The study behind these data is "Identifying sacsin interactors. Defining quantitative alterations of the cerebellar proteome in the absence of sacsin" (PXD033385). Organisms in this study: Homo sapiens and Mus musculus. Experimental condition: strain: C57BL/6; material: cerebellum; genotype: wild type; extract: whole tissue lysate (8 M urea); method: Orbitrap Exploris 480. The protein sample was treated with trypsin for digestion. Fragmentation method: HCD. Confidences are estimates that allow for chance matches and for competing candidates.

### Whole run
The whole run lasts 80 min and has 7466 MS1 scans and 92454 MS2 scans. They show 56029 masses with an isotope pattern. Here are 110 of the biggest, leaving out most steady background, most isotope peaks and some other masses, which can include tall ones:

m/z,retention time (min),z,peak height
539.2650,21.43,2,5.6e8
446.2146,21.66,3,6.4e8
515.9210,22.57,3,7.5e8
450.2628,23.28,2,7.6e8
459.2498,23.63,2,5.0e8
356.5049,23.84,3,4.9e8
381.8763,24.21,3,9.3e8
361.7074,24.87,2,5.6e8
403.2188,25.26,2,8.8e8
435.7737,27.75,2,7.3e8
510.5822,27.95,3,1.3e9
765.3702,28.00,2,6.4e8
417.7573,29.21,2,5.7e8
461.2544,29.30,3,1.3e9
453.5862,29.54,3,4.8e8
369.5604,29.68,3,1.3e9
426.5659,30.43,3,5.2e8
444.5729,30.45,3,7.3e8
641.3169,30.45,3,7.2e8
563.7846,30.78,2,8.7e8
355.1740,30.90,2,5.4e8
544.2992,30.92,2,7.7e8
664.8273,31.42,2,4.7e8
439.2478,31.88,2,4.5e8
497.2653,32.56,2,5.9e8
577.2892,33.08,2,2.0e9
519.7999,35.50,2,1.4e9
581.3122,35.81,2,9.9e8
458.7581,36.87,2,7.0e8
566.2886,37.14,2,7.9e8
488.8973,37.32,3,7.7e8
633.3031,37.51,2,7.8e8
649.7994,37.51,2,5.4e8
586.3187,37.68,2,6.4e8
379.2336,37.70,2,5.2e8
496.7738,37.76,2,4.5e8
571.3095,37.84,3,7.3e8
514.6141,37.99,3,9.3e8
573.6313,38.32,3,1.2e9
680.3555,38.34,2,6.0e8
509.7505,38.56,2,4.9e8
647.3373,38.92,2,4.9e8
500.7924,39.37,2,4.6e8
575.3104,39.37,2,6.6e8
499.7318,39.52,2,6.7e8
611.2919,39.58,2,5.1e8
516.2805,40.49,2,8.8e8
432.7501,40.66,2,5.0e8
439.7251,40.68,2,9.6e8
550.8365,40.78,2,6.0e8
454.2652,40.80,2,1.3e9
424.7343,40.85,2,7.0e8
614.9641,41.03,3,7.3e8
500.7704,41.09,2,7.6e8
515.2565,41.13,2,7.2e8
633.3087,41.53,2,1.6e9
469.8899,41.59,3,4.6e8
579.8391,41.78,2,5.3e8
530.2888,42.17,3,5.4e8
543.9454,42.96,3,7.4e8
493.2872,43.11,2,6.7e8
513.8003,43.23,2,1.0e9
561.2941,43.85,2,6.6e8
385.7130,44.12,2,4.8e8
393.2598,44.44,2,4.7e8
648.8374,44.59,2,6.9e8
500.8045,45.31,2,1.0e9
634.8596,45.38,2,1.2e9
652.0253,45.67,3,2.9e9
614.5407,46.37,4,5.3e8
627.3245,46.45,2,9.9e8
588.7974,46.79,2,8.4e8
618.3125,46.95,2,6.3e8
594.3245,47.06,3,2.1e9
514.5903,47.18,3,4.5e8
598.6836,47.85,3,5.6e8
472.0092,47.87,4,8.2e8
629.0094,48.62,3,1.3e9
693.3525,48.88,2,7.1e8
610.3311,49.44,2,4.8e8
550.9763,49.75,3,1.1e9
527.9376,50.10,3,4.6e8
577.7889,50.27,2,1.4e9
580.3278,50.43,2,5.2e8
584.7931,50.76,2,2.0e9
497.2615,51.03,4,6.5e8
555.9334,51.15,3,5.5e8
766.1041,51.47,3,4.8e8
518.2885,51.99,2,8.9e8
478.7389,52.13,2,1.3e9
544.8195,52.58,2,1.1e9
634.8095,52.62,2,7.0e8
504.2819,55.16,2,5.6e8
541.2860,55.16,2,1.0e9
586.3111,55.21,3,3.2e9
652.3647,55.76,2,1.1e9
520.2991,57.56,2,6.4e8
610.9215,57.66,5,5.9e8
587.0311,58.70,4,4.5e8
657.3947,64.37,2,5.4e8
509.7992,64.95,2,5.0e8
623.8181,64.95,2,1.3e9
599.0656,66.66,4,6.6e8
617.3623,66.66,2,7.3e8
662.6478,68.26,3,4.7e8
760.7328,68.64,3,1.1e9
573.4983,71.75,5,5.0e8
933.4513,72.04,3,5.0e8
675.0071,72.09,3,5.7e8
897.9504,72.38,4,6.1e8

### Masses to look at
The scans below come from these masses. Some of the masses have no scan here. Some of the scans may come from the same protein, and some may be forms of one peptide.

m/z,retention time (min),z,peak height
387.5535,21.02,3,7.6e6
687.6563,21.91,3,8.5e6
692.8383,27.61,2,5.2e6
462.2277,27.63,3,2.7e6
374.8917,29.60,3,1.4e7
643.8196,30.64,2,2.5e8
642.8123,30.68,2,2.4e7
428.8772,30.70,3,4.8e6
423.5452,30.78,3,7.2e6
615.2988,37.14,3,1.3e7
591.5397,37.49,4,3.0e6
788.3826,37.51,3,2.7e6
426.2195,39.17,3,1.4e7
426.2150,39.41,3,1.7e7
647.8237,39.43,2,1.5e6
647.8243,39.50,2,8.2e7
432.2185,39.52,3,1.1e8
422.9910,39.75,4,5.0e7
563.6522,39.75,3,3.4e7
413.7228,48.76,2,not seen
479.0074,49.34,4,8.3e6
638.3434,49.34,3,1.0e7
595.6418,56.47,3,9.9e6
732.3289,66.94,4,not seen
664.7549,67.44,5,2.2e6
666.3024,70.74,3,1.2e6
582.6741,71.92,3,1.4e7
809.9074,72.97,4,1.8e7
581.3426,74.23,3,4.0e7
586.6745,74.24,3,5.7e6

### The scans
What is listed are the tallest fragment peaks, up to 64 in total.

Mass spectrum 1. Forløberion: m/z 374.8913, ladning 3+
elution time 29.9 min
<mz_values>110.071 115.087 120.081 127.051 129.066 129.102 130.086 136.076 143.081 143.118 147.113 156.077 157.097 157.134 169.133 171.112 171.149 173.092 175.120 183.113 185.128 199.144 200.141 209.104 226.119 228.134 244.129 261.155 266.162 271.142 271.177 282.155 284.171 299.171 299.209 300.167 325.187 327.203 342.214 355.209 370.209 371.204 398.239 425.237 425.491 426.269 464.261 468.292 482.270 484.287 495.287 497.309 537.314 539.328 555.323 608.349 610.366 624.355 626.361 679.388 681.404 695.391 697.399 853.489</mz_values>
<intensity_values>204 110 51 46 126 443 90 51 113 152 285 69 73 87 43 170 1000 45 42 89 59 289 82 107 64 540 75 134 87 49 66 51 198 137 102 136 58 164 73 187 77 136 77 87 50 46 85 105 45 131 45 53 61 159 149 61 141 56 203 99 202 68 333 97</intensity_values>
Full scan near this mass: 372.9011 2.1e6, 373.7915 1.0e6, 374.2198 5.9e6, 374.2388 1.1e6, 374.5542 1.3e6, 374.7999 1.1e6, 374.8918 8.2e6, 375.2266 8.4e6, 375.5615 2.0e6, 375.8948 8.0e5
Fragment ions: immonium H at 110.071 | y1-H2O at 129.102 | y1-NH3 at 130.086 | y1 at 147.113 | a2 at 171.149 | b2 at 199.144 | int ATA-H2O at 226.119 | int VAG at 228.134 | int ATA at 244.129 | y2-H2O at 266.162 | y2 at 284.171 | int AGVA at 299.171 | a4 at 299.209 | b4 at 327.203 | b5 at 426.269 | b6 at 497.309 | y6-H2O at 608.349 | y6 at 626.361 | y7-H2O at 679.388 | y7 at 697.399 | y9 at 853.489
Assignment: VVAGVATALGHK
ID confidence: 0.95
Not ruled out: none close
Protein: a variant or close relative of Hemoglobin subunit beta-1 (Hbb-b1, P02088)

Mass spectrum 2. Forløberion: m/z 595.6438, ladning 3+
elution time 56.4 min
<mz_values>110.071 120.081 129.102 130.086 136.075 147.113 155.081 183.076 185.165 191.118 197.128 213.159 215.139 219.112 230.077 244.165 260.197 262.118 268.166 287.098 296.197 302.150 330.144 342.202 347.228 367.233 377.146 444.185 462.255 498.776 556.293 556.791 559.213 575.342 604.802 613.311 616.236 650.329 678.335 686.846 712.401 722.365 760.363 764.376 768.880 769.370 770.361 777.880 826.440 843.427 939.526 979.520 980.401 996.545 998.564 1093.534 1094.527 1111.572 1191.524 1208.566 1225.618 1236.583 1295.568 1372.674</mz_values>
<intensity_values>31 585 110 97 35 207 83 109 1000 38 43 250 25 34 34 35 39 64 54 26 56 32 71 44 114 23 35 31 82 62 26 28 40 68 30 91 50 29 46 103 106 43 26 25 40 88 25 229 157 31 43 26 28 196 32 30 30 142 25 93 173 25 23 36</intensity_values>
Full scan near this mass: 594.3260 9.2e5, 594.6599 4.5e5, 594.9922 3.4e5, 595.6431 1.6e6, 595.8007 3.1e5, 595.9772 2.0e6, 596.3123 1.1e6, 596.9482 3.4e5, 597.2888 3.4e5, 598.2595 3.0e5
Fragment ions: immonium H at 110.071 | immonium F at 120.081 | y1-H2O at 129.102 | y1-NH3 at 130.086 | y1 at 147.113 | a2 at 185.165 | int AF-CO at 191.118 | b2 at 213.159 | int AF at 219.112 | int ND at 230.077 | y2 at 260.197 | int FN at 262.118 | int NDG at 287.098 | b3 at 342.202 | y3 at 347.228 | int FND at 377.146 | y4 at 462.255 | y9++ at 498.776 | y10++ at 556.293 | y10++ isotope at 556.791 | y5 at 575.342 | y11-NH3++ at 604.802 | y11++ at 613.311 | y12-NH3++ at 678.335 | y12++ at 686.846 | y6 at 712.401 | y13++ at 722.365 | y14-H2O++ at 777.880 | y7 at 826.440 | y15++ at 843.427 | y8 at 939.526 | y9-NH3 at 979.520 | y9 at 996.545 | y10 at 1111.572 | y11 at 1225.618 | y12 at 1372.674
Assignment: VIT(+27.99)AFNDGLNHLDSLK
ID confidence: 0.90
Not ruled out: none close
Protein: Hemoglobin subunit beta-1 (Hbb-b1, P02088) (or a close relative)

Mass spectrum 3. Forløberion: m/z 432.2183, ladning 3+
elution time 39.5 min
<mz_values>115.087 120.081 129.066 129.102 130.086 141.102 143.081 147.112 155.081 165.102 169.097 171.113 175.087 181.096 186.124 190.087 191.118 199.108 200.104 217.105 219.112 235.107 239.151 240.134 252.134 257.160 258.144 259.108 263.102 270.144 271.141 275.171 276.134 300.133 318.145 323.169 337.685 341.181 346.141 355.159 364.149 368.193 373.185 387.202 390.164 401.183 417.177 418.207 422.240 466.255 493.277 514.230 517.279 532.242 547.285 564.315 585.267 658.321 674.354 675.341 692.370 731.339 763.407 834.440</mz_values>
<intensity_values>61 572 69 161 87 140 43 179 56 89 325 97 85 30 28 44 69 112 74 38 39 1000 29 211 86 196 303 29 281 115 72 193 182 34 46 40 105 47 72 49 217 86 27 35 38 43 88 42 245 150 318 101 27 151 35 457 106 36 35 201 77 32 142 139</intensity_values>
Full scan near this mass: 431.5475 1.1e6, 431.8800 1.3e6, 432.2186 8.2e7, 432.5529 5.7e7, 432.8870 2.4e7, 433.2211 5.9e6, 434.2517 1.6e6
Fragment ions: int AA-CO at 115.087 | immonium F at 120.081 | y1-H2O at 129.102 | y1-NH3 at 130.086 | int PA-CO at 141.102 | int AA at 143.081 | y1 at 147.112 | int PA at 169.097 | int TP-CO at 171.113 | int TP-H2O at 181.096 | int AF-CO at 191.118 | int TP at 199.108 | int AQ at 200.104 | int AF at 219.112 | a2 at 235.107 | int PAA at 240.134 | int TPA-H2O at 252.134 | y2-H2O at 257.160 | y2-NH3 at 258.144 | b2 at 263.102 | int TPA at 270.144 | int AAQ at 271.141 | y2 at 275.171 | int FQ at 276.134 | int TPAA at 341.181 | b3-H2O at 346.141 | b3 at 364.149 | int PAAQ at 368.193 | int QAAF at 418.207 | y3 at 422.240 | y9++ at 466.255 | y4 at 493.277 | b5-H2O at 514.230 | b5 at 532.242 | y5-NH3 at 547.285 | y5 at 564.315 | b6-H2O at 585.267 | y6-NH3 at 675.341 | y6 at 692.370 | b7 at 731.339 | y7 at 763.407 | y8 at 834.440
Assignment: DFTPAAQAAFQK
ID confidence: 0.99
Not ruled out: none close
Protein: Hemoglobin subunit beta-1 (Hbb-b1, P02088) (or a close relative)

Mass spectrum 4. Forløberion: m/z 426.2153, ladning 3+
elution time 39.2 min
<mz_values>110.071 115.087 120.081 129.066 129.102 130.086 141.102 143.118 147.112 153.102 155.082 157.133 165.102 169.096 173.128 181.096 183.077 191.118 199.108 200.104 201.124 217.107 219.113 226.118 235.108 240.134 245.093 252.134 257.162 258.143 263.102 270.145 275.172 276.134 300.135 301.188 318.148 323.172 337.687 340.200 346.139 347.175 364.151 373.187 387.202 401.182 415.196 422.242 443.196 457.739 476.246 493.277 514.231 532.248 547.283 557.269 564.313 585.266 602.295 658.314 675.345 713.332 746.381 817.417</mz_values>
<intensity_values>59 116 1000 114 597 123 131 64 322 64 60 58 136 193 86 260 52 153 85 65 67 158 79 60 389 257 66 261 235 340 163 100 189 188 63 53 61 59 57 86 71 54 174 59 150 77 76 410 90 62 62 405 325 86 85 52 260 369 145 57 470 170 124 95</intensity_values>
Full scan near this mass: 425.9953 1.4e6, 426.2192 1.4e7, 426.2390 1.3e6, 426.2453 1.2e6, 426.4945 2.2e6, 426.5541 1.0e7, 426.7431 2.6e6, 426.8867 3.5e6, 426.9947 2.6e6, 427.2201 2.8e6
Fragment ions: no assignments
Assignment: no reliable match

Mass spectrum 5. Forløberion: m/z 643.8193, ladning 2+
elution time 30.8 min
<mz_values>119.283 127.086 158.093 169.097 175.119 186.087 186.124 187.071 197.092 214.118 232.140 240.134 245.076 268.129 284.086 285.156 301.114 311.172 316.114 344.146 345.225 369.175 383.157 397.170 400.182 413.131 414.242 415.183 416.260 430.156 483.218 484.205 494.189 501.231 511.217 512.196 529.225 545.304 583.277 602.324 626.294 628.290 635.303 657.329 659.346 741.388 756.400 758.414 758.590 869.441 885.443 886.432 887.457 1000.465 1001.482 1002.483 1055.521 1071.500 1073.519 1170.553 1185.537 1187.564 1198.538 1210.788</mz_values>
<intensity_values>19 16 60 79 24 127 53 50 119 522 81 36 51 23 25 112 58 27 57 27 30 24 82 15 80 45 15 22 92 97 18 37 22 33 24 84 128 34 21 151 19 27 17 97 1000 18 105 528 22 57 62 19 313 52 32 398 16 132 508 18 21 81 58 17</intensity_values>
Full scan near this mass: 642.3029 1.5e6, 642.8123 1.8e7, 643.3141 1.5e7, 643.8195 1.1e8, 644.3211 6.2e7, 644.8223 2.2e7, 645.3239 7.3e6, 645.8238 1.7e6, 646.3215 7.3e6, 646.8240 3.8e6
Fragment ions: y1-NH3 at 158.093 | y1 at 175.119 | int NA at 186.087 | a2 at 186.124 | int AD at 187.071 | b2-NH3 at 197.092 | b2 at 214.118 | y2 at 232.140 | int DE at 245.076 | b3-NH3 at 268.129 | b3 at 285.156 | int NAD at 301.114 | int ADE at 316.114 | int DEV at 344.146 | y3 at 345.225 | b4-NH3 at 383.157 | b4 at 400.182 | int ADEV at 415.183 | y4 at 416.260 | int NADE at 430.156 | a5 at 501.231 | b5-H2O at 511.217 | b5-NH3 at 512.196 | b5 at 529.225 | y5 at 545.304 | y6 at 602.324 | b6 at 628.290 | prec-NH3++ at 635.303 | y7 at 659.346 | y8-NH3 at 741.388 | y8 at 758.414 | y9-H2O at 869.441 | y9 at 887.457 | y10 at 1002.483 | y11 at 1073.519 | y12 at 1187.564
Assignment: VNADEVGGEALGR
ID confidence: 0.99
Not ruled out: none close
Protein: a variant or close relative of Hemoglobin subunit beta-1 (Hbb-b1, P02088)

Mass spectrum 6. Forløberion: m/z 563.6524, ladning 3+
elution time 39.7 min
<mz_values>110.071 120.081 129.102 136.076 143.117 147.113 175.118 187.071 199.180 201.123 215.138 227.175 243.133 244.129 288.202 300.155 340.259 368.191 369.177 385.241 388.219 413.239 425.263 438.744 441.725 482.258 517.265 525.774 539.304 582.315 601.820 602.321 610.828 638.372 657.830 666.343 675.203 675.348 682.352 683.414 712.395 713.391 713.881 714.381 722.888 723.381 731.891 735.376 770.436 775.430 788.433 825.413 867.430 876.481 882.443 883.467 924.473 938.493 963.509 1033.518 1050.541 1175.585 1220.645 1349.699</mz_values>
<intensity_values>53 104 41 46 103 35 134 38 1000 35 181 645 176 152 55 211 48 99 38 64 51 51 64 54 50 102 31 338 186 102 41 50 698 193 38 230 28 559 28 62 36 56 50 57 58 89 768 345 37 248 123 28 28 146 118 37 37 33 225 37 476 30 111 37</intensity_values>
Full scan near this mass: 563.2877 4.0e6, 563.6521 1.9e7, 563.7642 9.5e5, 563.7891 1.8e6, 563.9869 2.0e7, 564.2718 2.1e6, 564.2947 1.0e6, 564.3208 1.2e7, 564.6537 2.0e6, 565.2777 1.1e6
Fragment ions: immonium H at 110.071 | y1 at 175.118 | int EG at 187.071 | a2 at 199.180 | int IS at 201.123 | int LE-CO at 215.138 | b2 at 227.175 | int LE at 243.133 | y2 at 288.202 | int LEG at 300.155 | b3 at 340.259 | y6++ at 388.219 | int LLEG at 413.239 | y3 at 425.263 | y7++ at 438.744 | y8++ at 482.258 | y9-NH3++ at 517.265 | y9++ at 525.774 | y4 at 539.304 | y10++ at 582.315 | y11-H2O++ at 601.820 | y11-H2O++ isotope at 602.321 | y11++ at 610.828 | y5 at 638.372 | y12-H2O++ at 666.343 | y12++ at 675.348 | y13-H2O++ at 722.888 | y13-NH3++ at 723.381 | y13++ at 731.891 | y6 at 775.430 | y14++ at 788.433 | y7 at 876.481 | y8 at 963.509 | y9-NH3 at 1033.518 | y9 at 1050.541 | y11 at 1220.645 | y12 at 1349.699
Assignment: LLLEGISSTHVNHLR
ID confidence: 0.99
Not ruled out: none close
Protein: Endophilin-B2 (Sh3glb2, Q8R3V5)

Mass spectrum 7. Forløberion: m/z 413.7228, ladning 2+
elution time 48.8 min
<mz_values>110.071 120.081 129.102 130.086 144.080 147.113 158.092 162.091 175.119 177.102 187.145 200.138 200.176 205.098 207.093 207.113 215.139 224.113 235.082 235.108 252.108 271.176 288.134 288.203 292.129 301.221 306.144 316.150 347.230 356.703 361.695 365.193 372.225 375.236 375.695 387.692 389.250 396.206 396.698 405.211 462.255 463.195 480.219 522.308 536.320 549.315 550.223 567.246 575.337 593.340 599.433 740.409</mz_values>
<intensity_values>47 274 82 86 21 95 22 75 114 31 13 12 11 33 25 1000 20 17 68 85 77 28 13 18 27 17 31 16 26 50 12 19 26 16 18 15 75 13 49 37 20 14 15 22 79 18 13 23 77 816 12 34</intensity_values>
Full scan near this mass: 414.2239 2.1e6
Relative to scan 2, this peptide measures about 958.48 Da lighter. Shared peaks include scan 2's y1, y3, y4 and y5.
Fragment ions: immonium H at 110.071 | y1-H2O at 129.102 | y1-NH3 at 130.086 | y1 at 147.113 | a2 at 224.113 | b2-NH3 at 235.082 | b2 at 252.108 | y3 at 347.230 | y6++ at 356.703 | b3 at 365.193 | prec-NH3++ at 405.211 | y4 at 462.255 | b4-NH3 at 463.195 | b4 at 480.219 | b5-NH3 at 550.223 | b5 at 567.246 | y5 at 575.337
Assignment: NHLDSLK
ID confidence: 0.99
Not ruled out: none close
Protein: Hemoglobin subunit beta-1 (Hbb-b1, P02088) (or a close relative)

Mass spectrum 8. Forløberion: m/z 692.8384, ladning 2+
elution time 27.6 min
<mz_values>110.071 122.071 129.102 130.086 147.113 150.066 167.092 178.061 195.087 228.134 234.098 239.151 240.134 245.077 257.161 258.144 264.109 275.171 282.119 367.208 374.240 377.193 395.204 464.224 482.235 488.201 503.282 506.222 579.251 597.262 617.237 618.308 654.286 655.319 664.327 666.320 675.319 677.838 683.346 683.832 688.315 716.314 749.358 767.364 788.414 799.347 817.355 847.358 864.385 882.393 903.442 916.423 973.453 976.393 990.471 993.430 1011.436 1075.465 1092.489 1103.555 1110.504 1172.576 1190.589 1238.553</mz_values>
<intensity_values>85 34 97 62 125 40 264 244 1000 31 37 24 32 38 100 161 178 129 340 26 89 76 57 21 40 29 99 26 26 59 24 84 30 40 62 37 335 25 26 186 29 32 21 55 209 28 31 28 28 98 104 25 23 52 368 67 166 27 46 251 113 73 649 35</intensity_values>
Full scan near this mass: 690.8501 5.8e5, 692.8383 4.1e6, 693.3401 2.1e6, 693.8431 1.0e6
Fragment ions: immonium H at 110.071 | y1-H2O at 129.102 | y1-NH3 at 130.086 | y1 at 147.113 | a2 at 167.092 | b2 at 195.087 | int VQ at 228.134 | int DE at 245.077 | y2-H2O at 257.161 | y2-NH3 at 258.144 | b3-H2O at 264.109 | y2 at 275.171 | b3 at 282.119 | a4 at 367.208 | y3 at 374.240 | b4-H2O at 377.193 | b4 at 395.204 | b5-H2O at 464.224 | b5 at 482.235 | y4 at 503.282 | b10++ at 506.222 | b6-H2O at 579.251 | b6 at 597.262 | y5 at 618.308 | b7 at 654.286 | y12-H2O++ at 655.319 | y12++ at 664.327 | prec-H2O++ at 683.832 | b8-H2O at 749.358 | b8 at 767.364 | y7 at 788.414 | b9-H2O at 864.385 | b9 at 882.393 | y8 at 903.442 | y9-NH3 at 973.453 | y9 at 990.471 | b10-H2O at 993.430 | b10 at 1011.436 | b11-H2O at 1092.489 | y10 at 1103.555 | b11 at 1110.504 | y11-H2O at 1172.576 | y11 at 1190.589 | b12 at 1238.553
Assignment: GHSLSDGLDEVQK
ID confidence: 0.99
Not ruled out: none close
Protein: Metaxin-2 (Mtx2, O88441)

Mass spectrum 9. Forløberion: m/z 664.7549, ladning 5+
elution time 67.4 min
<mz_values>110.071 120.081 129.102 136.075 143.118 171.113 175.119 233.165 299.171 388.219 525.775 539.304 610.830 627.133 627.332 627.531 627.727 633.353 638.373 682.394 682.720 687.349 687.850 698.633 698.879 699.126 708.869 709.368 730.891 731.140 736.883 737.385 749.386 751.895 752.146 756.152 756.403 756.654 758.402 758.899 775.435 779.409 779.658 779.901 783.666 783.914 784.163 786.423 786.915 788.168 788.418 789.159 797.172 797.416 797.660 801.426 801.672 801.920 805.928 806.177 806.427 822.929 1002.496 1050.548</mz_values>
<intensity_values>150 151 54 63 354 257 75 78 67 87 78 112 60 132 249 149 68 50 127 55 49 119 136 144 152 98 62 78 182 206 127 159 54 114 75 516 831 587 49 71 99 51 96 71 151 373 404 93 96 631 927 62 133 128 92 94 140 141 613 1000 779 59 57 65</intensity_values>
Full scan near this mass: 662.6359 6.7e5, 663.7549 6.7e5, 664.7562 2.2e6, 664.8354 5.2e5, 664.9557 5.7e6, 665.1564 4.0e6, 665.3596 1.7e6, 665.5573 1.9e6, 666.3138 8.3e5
Relative to scan 6, the neutral mass is about 1630.80 Da heavier. The peaks in common include that scan's y1, y4, y5, y6, y6++, y9, y9++ and y11++.
Fragment ions: immonium H at 110.071 | immonium F at 120.081 | a2 at 143.118 | b2 at 171.113 | y1 at 175.119 | b3 at 299.171 | y6++ at 388.219 | y9++ at 525.775 | y4 at 539.304 | y11++ at 610.830 | y5 at 638.373 | y18+++ at 682.394 | y6-NH3 at 758.402 | y6 at 775.435 | b21+++ at 786.423 | y9 at 1050.548
Assignment: VAQTEFDRQAEVTRLLLEGISSTHVNHLR
ID confidence: 0.90
Not ruled out: none close
Protein: Endophilin-B2 (Sh3glb2, Q8R3V5)

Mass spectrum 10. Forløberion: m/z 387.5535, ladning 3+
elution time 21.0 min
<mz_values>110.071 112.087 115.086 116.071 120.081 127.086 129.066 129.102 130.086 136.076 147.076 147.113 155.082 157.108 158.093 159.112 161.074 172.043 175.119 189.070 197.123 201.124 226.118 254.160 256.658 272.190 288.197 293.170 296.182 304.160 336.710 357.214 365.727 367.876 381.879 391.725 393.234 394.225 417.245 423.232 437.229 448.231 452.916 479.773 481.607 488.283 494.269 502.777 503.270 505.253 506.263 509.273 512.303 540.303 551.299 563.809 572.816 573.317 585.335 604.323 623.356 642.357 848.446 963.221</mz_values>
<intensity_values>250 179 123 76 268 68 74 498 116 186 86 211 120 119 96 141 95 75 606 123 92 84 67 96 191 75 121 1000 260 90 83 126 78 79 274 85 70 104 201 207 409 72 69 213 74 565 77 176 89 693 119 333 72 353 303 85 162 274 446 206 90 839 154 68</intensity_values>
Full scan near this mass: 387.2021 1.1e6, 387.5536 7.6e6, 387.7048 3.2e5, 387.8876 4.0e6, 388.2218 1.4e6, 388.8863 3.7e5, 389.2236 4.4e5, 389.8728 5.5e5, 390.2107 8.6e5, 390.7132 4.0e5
Fragment ions: immonium R-NH3 at 112.087 | immonium F at 120.081 | b2++ at 157.108 | y1-NH3 at 158.093 | y1 at 175.119 | b3-NH3++ at 197.123 | b2-NH3 at 296.182 | b6++ at 357.214 | prec-NH3+++ at 381.879 | b3-NH3 at 393.234 | b7++ at 437.229 | y3 at 448.231 | y8++ at 502.777 | y4 at 505.253 | b4-NH3 at 540.303 | y5 at 604.323 | y7 at 848.446
Assignment: RRPFVGC(+57.02)LR
ID confidence: 0.99
Not ruled out: none close
Protein: Contactin-associated protein 1 (Cntnap1, O54991)
Probable co-eluting peptide: MGPAIER/2 at m/z 387.20, with b2 at 189.070 | y2 at 304.160 | y3 at 417.245 | y4 at 488.283 | y5 at 585.335 | y6 at 642.357

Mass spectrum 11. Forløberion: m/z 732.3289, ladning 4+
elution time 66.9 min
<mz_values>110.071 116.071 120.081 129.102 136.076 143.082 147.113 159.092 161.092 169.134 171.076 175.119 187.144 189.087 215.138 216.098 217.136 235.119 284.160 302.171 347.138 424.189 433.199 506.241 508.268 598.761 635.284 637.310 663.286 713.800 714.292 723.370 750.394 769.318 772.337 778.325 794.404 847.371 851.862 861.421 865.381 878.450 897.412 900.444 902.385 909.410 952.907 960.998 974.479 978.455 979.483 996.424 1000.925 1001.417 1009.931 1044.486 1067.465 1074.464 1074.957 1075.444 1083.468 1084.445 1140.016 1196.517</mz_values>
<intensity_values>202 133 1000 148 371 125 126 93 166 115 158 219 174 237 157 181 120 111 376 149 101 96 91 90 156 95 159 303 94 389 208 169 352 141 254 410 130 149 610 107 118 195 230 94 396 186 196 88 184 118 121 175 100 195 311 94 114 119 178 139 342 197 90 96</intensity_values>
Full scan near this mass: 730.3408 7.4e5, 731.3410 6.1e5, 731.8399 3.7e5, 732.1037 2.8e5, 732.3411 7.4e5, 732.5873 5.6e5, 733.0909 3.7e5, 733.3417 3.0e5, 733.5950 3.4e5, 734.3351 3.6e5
Fragment ions: immonium H at 110.071 | immonium F at 120.081 | a2 at 161.092 | b2-H2O at 171.076 | y1 at 175.119 | int TL-CO at 187.144 | b2 at 189.087 | int TL at 215.138 | int NT at 216.098 | b3-H2O at 284.160 | b3 at 302.171 | int MNT at 347.138 | y4 at 506.241 | y10++ at 598.761 | y5 at 635.284 | y11++ at 663.286 | y12++ at 713.800 | y13-H2O++ at 769.318 | y6 at 772.337 | y13++ at 778.325 | y14++ at 851.862 | y15++ at 902.385 | y7 at 909.410 | y16++ at 952.907 | y8 at 996.424 | y17-H2O++ at 1000.925 | y17-NH3++ at 1001.417 | y17++ at 1009.931 | y9 at 1067.465 | y18-H2O++ at 1074.464 | y18-NH3++ at 1074.957 | y18++ at 1083.468 | y19++ at 1140.016 | y10 at 1196.517
Assignment: STLMNTLFNTTFETEEASHHEECVR
ID confidence: 0.99
Not ruled out: none close
Protein: Septin-8 (Septin8, Q8CHH9)

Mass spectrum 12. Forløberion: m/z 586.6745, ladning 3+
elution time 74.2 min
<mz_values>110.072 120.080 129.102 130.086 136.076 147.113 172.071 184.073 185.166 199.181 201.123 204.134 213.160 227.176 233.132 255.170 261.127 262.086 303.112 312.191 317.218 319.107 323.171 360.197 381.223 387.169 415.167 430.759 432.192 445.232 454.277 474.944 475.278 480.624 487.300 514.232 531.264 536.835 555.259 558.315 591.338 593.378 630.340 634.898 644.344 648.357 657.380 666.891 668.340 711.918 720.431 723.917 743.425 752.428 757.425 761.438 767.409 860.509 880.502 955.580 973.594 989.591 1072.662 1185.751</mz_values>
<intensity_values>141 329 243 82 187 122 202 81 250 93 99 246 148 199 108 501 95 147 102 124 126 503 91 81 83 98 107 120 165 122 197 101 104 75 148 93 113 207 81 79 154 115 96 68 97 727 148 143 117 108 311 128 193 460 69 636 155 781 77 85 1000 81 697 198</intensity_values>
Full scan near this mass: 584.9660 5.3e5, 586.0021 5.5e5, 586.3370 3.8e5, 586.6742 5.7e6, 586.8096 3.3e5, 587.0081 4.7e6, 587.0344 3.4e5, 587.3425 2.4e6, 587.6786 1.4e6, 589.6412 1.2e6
Fragment ions: immonium H at 110.072 | y1-H2O at 129.102 | y1-NH3 at 130.086 | y1 at 147.113 | int GN at 172.071 | int IV-CO at 185.166 | y2 at 204.134 | int IV at 213.160 | a2 at 227.176 | int M(+15.99)I-CO at 233.132 | b2 at 255.170 | int M(+15.99)I at 261.127 | int NM(+15.99) at 262.086 | b3 at 312.191 | y3 at 317.218 | int GNM(+15.99) at 319.107 | int M(+15.99)IV at 360.197 | y7++ at 381.223 | y8++ at 430.759 | int LGNM(+15.99) at 432.192 | int LGHH at 445.232 | y4 at 454.277 | y9++ at 487.300 | y10++ at 536.835 | b5-H2O at 555.259 | y5 at 591.338 | y11++ at 593.378 | y12-CH4SO++ at 634.898 | y6 at 648.357 | y12++ at 666.891 | b6-H2O at 668.340 | y14-CH4SO++ at 720.431 | y13++ at 723.917 | y14++ at 752.428 | y7 at 761.438 | b7-H2O at 767.409 | y8 at 860.509 | b8-H2O at 880.502 | y9 at 973.594 | y10 at 1072.662 | y11 at 1185.751
Assignment: (+27.99)-LLGNM(+15.99)IVIVLGHHLGK
ID confidence: 0.35
Not ruled out: none close
Protein: Hemoglobin subunit beta-1 (Hbb-b1, P02088) (or a close relative), if the peptide is right

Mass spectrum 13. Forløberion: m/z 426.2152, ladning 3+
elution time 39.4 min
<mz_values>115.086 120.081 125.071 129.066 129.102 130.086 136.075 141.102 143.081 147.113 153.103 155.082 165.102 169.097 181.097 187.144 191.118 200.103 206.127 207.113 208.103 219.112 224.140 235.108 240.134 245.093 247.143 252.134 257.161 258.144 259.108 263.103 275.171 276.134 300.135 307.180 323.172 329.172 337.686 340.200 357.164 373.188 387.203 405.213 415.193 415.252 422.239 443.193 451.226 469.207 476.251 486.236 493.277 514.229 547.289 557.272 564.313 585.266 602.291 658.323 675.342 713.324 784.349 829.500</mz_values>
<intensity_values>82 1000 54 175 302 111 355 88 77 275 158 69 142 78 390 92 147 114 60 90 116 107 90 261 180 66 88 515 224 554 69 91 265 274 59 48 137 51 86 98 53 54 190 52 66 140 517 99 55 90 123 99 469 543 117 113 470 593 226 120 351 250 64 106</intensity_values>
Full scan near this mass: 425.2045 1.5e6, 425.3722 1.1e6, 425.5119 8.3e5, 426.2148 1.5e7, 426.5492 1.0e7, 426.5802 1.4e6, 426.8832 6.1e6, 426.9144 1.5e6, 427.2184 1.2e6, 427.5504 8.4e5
Against scan 3, the neutral mass is about 18.01 Da lighter. Recurring here: that scan's b2, y1, y2, y3, y4 and y5. Shifted by that mass: scan 3's b5 to 514.229, b7 to 713.324.
Fragment ions: int AA-CO at 115.086 | immonium F at 120.081 | y1-H2O at 129.102 | y1-NH3 at 130.086 | int PA-CO at 141.102 | int AA at 143.081 | y1 at 147.113 | int T(-18.01)P-CO at 153.103 | int PA at 169.097 | int T(-18.01)P at 181.097 | int AF-CO at 191.118 | int AQ at 200.103 | int AF at 219.112 | a2 at 235.108 | int PAA at 240.134 | b2-H2O at 245.093 | y4++ at 247.143 | int T(-18.01)PA at 252.134 | y2-H2O at 257.161 | y2-NH3 at 258.144 | b2 at 263.103 | y2 at 275.171 | int FQ at 276.134 | int T(-18.01)PAA at 323.172 | y3-NH3 at 405.213 | y3 at 422.239 | b4 at 443.193 | y4-NH3 at 476.251 | a5 at 486.236 | y4 at 493.277 | b5 at 514.229 | y5-NH3 at 547.289 | a6 at 557.272 | y5 at 564.313 | b6 at 585.266 | y6-NH3 at 675.342 | b7 at 713.324
Assignment: DFT(-18.01)PAAQAAFQK
ID confidence: 0.75
Not ruled out: D(-18.01)FTPAAQAAFQK (0.10)
Positional isomers that this scan does not fully resolve.
Protein: Hemoglobin subunit beta-1 (Hbb-b1, P02088) (or a close relative)

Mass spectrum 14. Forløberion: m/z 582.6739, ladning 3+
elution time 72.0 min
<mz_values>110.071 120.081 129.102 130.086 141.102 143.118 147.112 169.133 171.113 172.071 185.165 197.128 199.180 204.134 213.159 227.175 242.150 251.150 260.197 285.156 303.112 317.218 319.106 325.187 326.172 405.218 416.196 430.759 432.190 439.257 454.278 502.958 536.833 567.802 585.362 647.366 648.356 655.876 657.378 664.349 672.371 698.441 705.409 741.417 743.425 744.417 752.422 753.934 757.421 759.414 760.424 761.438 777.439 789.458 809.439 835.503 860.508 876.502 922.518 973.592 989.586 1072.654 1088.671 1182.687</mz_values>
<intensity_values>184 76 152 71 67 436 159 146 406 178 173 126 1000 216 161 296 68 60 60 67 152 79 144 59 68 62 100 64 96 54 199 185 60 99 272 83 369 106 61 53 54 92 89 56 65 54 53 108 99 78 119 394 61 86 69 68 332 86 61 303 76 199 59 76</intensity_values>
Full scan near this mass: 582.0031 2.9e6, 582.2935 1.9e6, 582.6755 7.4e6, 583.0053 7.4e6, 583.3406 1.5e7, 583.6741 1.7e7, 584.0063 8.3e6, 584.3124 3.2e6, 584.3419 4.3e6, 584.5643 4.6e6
Fragment ions: no assignments
Assignment: unknown

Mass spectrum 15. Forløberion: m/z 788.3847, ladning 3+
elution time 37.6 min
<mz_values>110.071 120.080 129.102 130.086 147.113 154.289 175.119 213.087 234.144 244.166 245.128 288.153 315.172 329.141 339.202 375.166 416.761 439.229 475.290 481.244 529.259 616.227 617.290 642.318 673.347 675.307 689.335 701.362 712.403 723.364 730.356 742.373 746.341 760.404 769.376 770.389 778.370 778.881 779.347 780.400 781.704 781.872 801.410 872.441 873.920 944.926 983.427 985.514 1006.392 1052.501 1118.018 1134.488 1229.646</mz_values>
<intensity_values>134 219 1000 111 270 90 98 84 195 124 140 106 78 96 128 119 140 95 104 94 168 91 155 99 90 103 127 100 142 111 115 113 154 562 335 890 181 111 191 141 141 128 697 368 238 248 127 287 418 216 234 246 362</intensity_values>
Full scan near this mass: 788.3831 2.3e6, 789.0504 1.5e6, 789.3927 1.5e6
Fragment ions: immonium F at 120.080 | y1-H2O at 129.102 | y1-NH3 at 130.086 | y1 at 147.113 | y2 at 234.144 | int PF at 245.128 | y4 at 475.290 | b5 at 617.290 | b13++ at 746.341 | b14++ at 781.872 | y7 at 801.410 | y8 at 872.441 | y16++ at 873.920 | b17++ at 944.926 | y9 at 985.514 | b9 at 1006.392 | y19++ at 1052.501 | y20++ at 1118.018 | b10 at 1134.488 | y11 at 1229.646
Assignment: KMEEVC(+57.02)GGDKPFLAPNDLQSK
ID confidence: 0.99
Not ruled out: none close
Protein: Atlastin-1 (Atl1, Q8BH66)

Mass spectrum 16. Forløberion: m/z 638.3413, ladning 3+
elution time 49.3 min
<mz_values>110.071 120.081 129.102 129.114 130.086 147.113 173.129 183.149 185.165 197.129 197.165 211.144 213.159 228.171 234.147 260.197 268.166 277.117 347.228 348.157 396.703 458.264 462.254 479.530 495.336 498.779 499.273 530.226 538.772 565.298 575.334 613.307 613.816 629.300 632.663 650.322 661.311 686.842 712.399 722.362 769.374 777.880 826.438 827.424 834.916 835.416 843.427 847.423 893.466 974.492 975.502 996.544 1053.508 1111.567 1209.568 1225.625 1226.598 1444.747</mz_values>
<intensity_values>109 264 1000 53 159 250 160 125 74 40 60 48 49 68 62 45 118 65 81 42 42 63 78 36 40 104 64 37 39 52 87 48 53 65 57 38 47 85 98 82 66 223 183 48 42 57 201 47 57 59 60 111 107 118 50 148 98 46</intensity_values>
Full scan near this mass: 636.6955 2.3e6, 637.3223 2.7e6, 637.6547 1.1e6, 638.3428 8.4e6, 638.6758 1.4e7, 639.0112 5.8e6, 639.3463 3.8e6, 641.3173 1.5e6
Relative to scan 2, this peptide measures about 128.09 Da heavier. The peaks in common include that scan's y9, y9++, y10, y11, y11++, y12++, y13++ and y15++.
Fragment ions: immonium H at 110.071 | immonium F at 120.081 | y1-H2O at 129.102 | y1-NH3 at 130.086 | y1 at 147.113 | int VI-CO at 185.165 | b2-NH3 at 211.144 | int VI at 213.159 | b2 at 228.171 | y2 at 260.197 | y3 at 347.228 | int T(+27.99)AF at 348.157 | y4 at 462.254 | y9++ at 498.779 | y5 at 575.334 | y11++ at 613.307 | prec-NH3+++ at 632.663 | y12++ at 686.842 | y6 at 712.399 | y13++ at 722.362 | y14-H2O++ at 777.880 | y7 at 826.438 | b15++ at 827.424 | y15-NH3++ at 834.916 | y15-NH3++ isotope at 835.416 | y15++ at 843.427 | b9 at 974.492 | b9 isotope at 975.502 | y9 at 996.544 | y10 at 1111.567 | y11 at 1225.625
Assignment: KVIT(+27.99)AFNDGLNHLDSLK
ID confidence: 0.85
Not ruled out: none close
Protein: Hemoglobin subunit beta-1 (Hbb-b1, P02088) (or a close relative)

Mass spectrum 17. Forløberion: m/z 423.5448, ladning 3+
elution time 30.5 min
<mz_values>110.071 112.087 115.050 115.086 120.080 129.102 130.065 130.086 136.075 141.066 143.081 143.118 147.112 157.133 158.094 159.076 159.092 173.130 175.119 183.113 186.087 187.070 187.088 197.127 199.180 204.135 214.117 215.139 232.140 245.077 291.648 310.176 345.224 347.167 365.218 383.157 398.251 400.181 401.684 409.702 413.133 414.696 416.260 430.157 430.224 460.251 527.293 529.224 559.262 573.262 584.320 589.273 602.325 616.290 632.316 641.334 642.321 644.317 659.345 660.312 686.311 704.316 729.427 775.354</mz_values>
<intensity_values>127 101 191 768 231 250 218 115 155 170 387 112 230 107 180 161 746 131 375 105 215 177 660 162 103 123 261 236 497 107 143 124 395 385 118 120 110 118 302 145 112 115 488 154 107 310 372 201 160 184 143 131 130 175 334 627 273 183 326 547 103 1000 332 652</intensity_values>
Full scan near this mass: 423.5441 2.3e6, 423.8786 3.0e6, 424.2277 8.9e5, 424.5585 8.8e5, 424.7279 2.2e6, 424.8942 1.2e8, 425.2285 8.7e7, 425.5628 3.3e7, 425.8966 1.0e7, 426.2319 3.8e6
Fragment ions: no assignments
Assignment: unknown

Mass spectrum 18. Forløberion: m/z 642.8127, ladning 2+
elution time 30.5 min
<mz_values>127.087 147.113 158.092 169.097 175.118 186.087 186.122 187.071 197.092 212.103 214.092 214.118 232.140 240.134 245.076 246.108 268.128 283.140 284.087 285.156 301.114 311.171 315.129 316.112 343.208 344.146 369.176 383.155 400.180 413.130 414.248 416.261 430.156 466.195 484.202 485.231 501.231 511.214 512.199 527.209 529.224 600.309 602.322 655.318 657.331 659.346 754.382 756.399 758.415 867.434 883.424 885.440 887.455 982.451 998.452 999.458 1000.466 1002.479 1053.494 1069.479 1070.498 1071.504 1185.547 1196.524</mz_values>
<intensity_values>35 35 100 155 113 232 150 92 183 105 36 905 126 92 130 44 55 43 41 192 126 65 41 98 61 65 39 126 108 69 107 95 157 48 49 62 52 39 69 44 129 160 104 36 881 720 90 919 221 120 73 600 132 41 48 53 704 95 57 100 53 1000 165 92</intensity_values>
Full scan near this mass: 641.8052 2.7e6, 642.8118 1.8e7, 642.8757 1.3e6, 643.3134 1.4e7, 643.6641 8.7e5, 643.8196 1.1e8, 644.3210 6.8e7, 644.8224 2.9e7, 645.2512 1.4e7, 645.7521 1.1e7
Fragment ions: y1-NH3 at 158.092 | y1 at 175.118 | a2 at 186.122 | b2-NH3 at 197.092 | b2 at 214.118 | y2 at 232.140 | b3 at 283.140 | int GGEA at 315.129 | int DEV at 344.146 | y4 at 416.261 | b5 at 527.209 | y6 at 602.322 | y7 at 659.346 | y8 at 758.415 | y9 at 887.455 | y10 at 1002.479 | y11 at 1071.504 | y12 at 1185.547
Assignment: VNS(-18.01)DEVGGEALGR
ID confidence: 0.85
Not ruled out: none close
Protein: Hemoglobin subunit beta-1 (Hbb-b1, P02088) (or a close relative)

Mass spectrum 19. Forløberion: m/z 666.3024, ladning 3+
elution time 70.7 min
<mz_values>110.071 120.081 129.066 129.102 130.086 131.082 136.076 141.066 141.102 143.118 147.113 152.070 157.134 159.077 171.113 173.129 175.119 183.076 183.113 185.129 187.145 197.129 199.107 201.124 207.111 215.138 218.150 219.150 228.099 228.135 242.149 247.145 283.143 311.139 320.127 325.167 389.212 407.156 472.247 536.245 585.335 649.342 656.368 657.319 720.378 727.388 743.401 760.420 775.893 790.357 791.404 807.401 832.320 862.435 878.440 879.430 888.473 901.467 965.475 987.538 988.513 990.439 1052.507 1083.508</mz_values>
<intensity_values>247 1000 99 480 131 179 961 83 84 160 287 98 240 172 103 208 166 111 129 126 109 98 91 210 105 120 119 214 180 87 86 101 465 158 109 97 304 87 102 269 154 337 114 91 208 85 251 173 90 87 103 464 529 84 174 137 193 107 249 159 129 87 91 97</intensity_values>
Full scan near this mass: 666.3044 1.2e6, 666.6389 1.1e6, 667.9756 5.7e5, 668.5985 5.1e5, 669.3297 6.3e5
Fragment ions: immonium F at 120.081 | y1-H2O at 129.102 | y1-NH3 at 130.086 | int SA-CO at 131.082 | immonium Y at 136.076 | int SA-H2O at 141.066 | y1 at 147.113 | int AI-CO at 157.134 | int SA at 159.077 | int AI at 185.129 | y2-NH3 at 201.124 | y2 at 218.150 | a2 at 283.143 | b2 at 311.139 | int FGD at 320.127 | y6++ at 325.167 | y4 at 389.212 | int DSFG at 407.156 | y5 at 536.245 | y6-CH4SO at 585.335 | y6 at 649.342 | y7 at 720.378 | y8-CH4SO at 743.401 | y8 at 807.401 | b7 at 832.320 | y9 at 878.440 | y10 at 965.475 | y11 at 1052.507
Assignment: YFDSFGDLSSASAIM(+15.99)GNAK
ID confidence: 0.99
Not ruled out: none close
Protein: Hemoglobin subunit beta-1 (Hbb-b1, P02088) (or a close relative)

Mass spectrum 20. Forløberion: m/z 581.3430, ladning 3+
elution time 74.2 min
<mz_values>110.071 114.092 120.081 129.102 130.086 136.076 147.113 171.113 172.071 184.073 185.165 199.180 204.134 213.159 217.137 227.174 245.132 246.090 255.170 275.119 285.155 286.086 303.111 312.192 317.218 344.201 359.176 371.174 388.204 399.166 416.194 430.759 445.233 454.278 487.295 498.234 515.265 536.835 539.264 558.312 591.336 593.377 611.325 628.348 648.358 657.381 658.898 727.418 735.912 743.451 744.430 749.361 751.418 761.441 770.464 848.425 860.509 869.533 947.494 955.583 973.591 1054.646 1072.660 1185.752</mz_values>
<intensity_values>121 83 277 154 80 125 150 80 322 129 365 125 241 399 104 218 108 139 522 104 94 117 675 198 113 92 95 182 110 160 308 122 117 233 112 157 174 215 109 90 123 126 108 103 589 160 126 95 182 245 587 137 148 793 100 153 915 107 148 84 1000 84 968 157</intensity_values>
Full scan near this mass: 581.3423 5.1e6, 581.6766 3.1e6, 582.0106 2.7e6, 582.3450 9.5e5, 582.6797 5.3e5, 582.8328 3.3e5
Fragment ions: no assignments
Assignment: none found

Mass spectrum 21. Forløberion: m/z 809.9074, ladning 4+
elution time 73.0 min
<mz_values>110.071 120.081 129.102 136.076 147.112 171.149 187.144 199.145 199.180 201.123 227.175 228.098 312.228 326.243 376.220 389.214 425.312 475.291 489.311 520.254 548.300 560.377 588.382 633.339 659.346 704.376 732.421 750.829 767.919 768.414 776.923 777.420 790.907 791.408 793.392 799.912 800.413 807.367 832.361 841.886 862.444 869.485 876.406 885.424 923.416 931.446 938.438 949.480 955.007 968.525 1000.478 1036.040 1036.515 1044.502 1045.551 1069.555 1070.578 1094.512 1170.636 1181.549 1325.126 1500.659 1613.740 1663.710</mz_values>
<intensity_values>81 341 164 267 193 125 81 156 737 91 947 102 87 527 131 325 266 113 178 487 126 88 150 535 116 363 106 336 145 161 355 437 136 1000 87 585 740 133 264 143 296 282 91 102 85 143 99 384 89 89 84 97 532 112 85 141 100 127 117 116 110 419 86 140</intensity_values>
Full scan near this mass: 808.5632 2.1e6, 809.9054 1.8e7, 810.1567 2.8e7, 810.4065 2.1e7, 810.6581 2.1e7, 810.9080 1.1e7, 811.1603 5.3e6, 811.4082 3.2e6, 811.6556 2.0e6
Fragment ions: immonium F at 120.081 | y1-H2O at 129.102 | immonium Y at 136.076 | y1 at 147.112 | int VV-CO at 171.149 | int VV at 199.145 | a2 at 199.180 | y2-NH3 at 201.123 | b2 at 227.175 | int LVV at 312.228 | b3 at 326.243 | y4 at 389.214 | b4 at 425.312 | int LVVY at 475.291 | y5 at 520.254 | a5 at 560.377 | b5 at 588.382 | y6 at 633.339 | y7 at 704.376 | y8 at 791.408 | y9 at 862.444 | y10 at 949.480 | y11 at 1036.515 | b17++ at 1044.502 | y24++ at 1325.126
Assignment: LLVVYPWTQRYFDSFGDLSSASAIMGNAK
ID confidence: 0.99
Not ruled out: none close
Protein: Hemoglobin subunit beta-1 (Hbb-b1, P02088) (or a close relative)

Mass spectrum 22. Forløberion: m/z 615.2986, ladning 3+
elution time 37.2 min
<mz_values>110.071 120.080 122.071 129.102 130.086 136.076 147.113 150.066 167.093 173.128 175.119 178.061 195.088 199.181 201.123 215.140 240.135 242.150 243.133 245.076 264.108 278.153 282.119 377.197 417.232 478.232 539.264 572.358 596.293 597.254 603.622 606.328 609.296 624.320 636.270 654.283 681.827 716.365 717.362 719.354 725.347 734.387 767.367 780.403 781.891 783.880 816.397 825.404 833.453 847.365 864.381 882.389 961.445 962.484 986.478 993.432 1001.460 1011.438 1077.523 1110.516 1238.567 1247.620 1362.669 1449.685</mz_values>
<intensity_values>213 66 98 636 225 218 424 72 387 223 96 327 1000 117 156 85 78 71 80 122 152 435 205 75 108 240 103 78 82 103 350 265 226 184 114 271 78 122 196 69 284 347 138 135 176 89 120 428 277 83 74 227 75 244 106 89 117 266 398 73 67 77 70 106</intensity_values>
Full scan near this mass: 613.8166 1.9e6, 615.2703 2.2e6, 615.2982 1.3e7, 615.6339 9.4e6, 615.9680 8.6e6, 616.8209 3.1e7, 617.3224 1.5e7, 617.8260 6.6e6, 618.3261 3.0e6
Against scan 8, this peptide measures about 459.21 Da heavier. The peaks in common include that scan's b6, b7, b8, b9, b10, b11, b12 and y1. Moved by the same mass: that scan's y2 to 734.387 (y6 here), y3 to 833.453 (y7 here), y4 to 962.484 (y8 here), y5 to 1077.523 (y9 here), y7 to 1247.620 (y11 here).
Fragment ions: immonium H at 110.071 | y1-H2O at 129.102 | y1-NH3 at 130.086 | y1 at 147.113 | a2 at 167.093 | int SL-CO at 173.128 | b2 at 195.088 | int SL at 201.123 | int DE at 245.076 | b3-H2O at 264.108 | y2 at 278.153 | b3 at 282.119 | b4-H2O at 377.197 | y7++ at 417.232 | y4 at 478.232 | y9++ at 539.264 | y16+++ at 596.293 | b6 at 597.254 | y5 at 606.328 | prec-H2O+++ at 609.296 | y11++ at 624.320 | b7-H2O at 636.270 | b7 at 654.283 | y12++ at 681.827 | y6-H2O at 716.365 | y6-NH3 at 717.362 | b14++ at 719.354 | y13++ at 725.347 | y6 at 734.387 | b8 at 767.367 | y14++ at 781.891 | b15++ at 783.880 | y15-H2O++ at 816.397 | y15++ at 825.404 | y7 at 833.453 | b9-H2O at 864.381 | b9 at 882.389 | y8 at 962.484 | b10-H2O at 993.432 | b10 at 1011.438 | y9 at 1077.523 | b11 at 1110.516 | b12 at 1238.567 | y11 at 1247.620 | y12 at 1362.669 | y13 at 1449.685
Assignment: GHSLSDGLDEVQKAEMK
ID confidence: 0.99
Not ruled out: none close
Protein: Metaxin-2 (Mtx2, O88441)

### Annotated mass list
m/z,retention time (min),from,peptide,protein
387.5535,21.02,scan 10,RRPFVGC(+57.02)LR,Cntnap1
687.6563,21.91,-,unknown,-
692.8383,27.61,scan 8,GHSLSDGLDEVQK,Mtx2
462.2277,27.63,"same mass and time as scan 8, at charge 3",GHSLSDGLDEVQK,Mtx2
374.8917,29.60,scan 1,VVAGVATALGHK,a variant or close relative of Hbb-b1
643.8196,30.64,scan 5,VNADEVGGEALGR,a variant or close relative of Hbb-b1
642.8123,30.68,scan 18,VNS(-18.01)DEVGGEALGR,Hbb-b1 (or a close relative)
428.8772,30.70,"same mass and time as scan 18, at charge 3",VNS(-18.01)DEVGGEALGR,Hbb-b1 (or a close relative)
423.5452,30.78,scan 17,unknown,-
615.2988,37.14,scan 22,GHSLSDGLDEVQKAEMK,Mtx2
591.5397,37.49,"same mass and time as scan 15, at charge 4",KMEEVC(+57.02)GGDKPFLAPNDLQSK,Atl1
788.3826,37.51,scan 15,KMEEVC(+57.02)GGDKPFLAPNDLQSK,Atl1
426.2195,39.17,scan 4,unknown,-
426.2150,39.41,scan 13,DFT(-18.01)PAAQAAFQK (site uncertain),Hbb-b1 (or a close relative)
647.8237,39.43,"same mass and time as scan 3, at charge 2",DFTPAAQAAFQK,Hbb-b1 (or a close relative)
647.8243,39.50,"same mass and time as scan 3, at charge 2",DFTPAAQAAFQK,Hbb-b1 (or a close relative)
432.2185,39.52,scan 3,DFTPAAQAAFQK,Hbb-b1 (or a close relative)
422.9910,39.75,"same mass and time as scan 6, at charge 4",LLLEGISSTHVNHLR,Sh3glb2
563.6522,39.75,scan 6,LLLEGISSTHVNHLR,Sh3glb2
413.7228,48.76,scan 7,NHLDSLK,Hbb-b1 (or a close relative)
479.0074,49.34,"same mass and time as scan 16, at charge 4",KVIT(+27.99)AFNDGLNHLDSLK,Hbb-b1 (or a close relative)
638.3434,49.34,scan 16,KVIT(+27.99)AFNDGLNHLDSLK,Hbb-b1 (or a close relative)
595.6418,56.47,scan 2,VIT(+27.99)AFNDGLNHLDSLK,Hbb-b1 (or a close relative)
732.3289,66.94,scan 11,STLMNTLFNTTFETEEASHHEECVR,Septin8
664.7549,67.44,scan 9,VAQTEFDRQAEVTRLLLEGISSTHVNHLR,Sh3glb2
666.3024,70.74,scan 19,YFDSFGDLSSASAIM(+15.99)GNAK,Hbb-b1 (or a close relative)
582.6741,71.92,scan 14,unknown,-
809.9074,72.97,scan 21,LLVVYPWTQRYFDSFGDLSSASAIMGNAK,Hbb-b1 (or a close relative)
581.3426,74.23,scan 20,unknown,-
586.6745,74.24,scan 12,(+27.99)-LLGNM(+15.99)IVIVLGHHLGK (only a guess),"Hbb-b1 (or a close relative), if the peptide is right"

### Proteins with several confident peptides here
- Scans 1, 2, 3, 5, 7, 13, 16, 18, 19 and 21: 9 peptides of Hemoglobin subunit beta-1 (Hbb-b1, P02088) or of its close relatives. Scan 12 may belong here too.
- Scans 6 and 9: 2 peptides of Endophilin-B2 (Sh3glb2, Q8R3V5). These scans cover residues 223-251 of its 400 residues.
- Scans 8 and 22: 2 peptides of Metaxin-2 (Mtx2, O88441). These scans cover residues 96-112 of its 263 residues.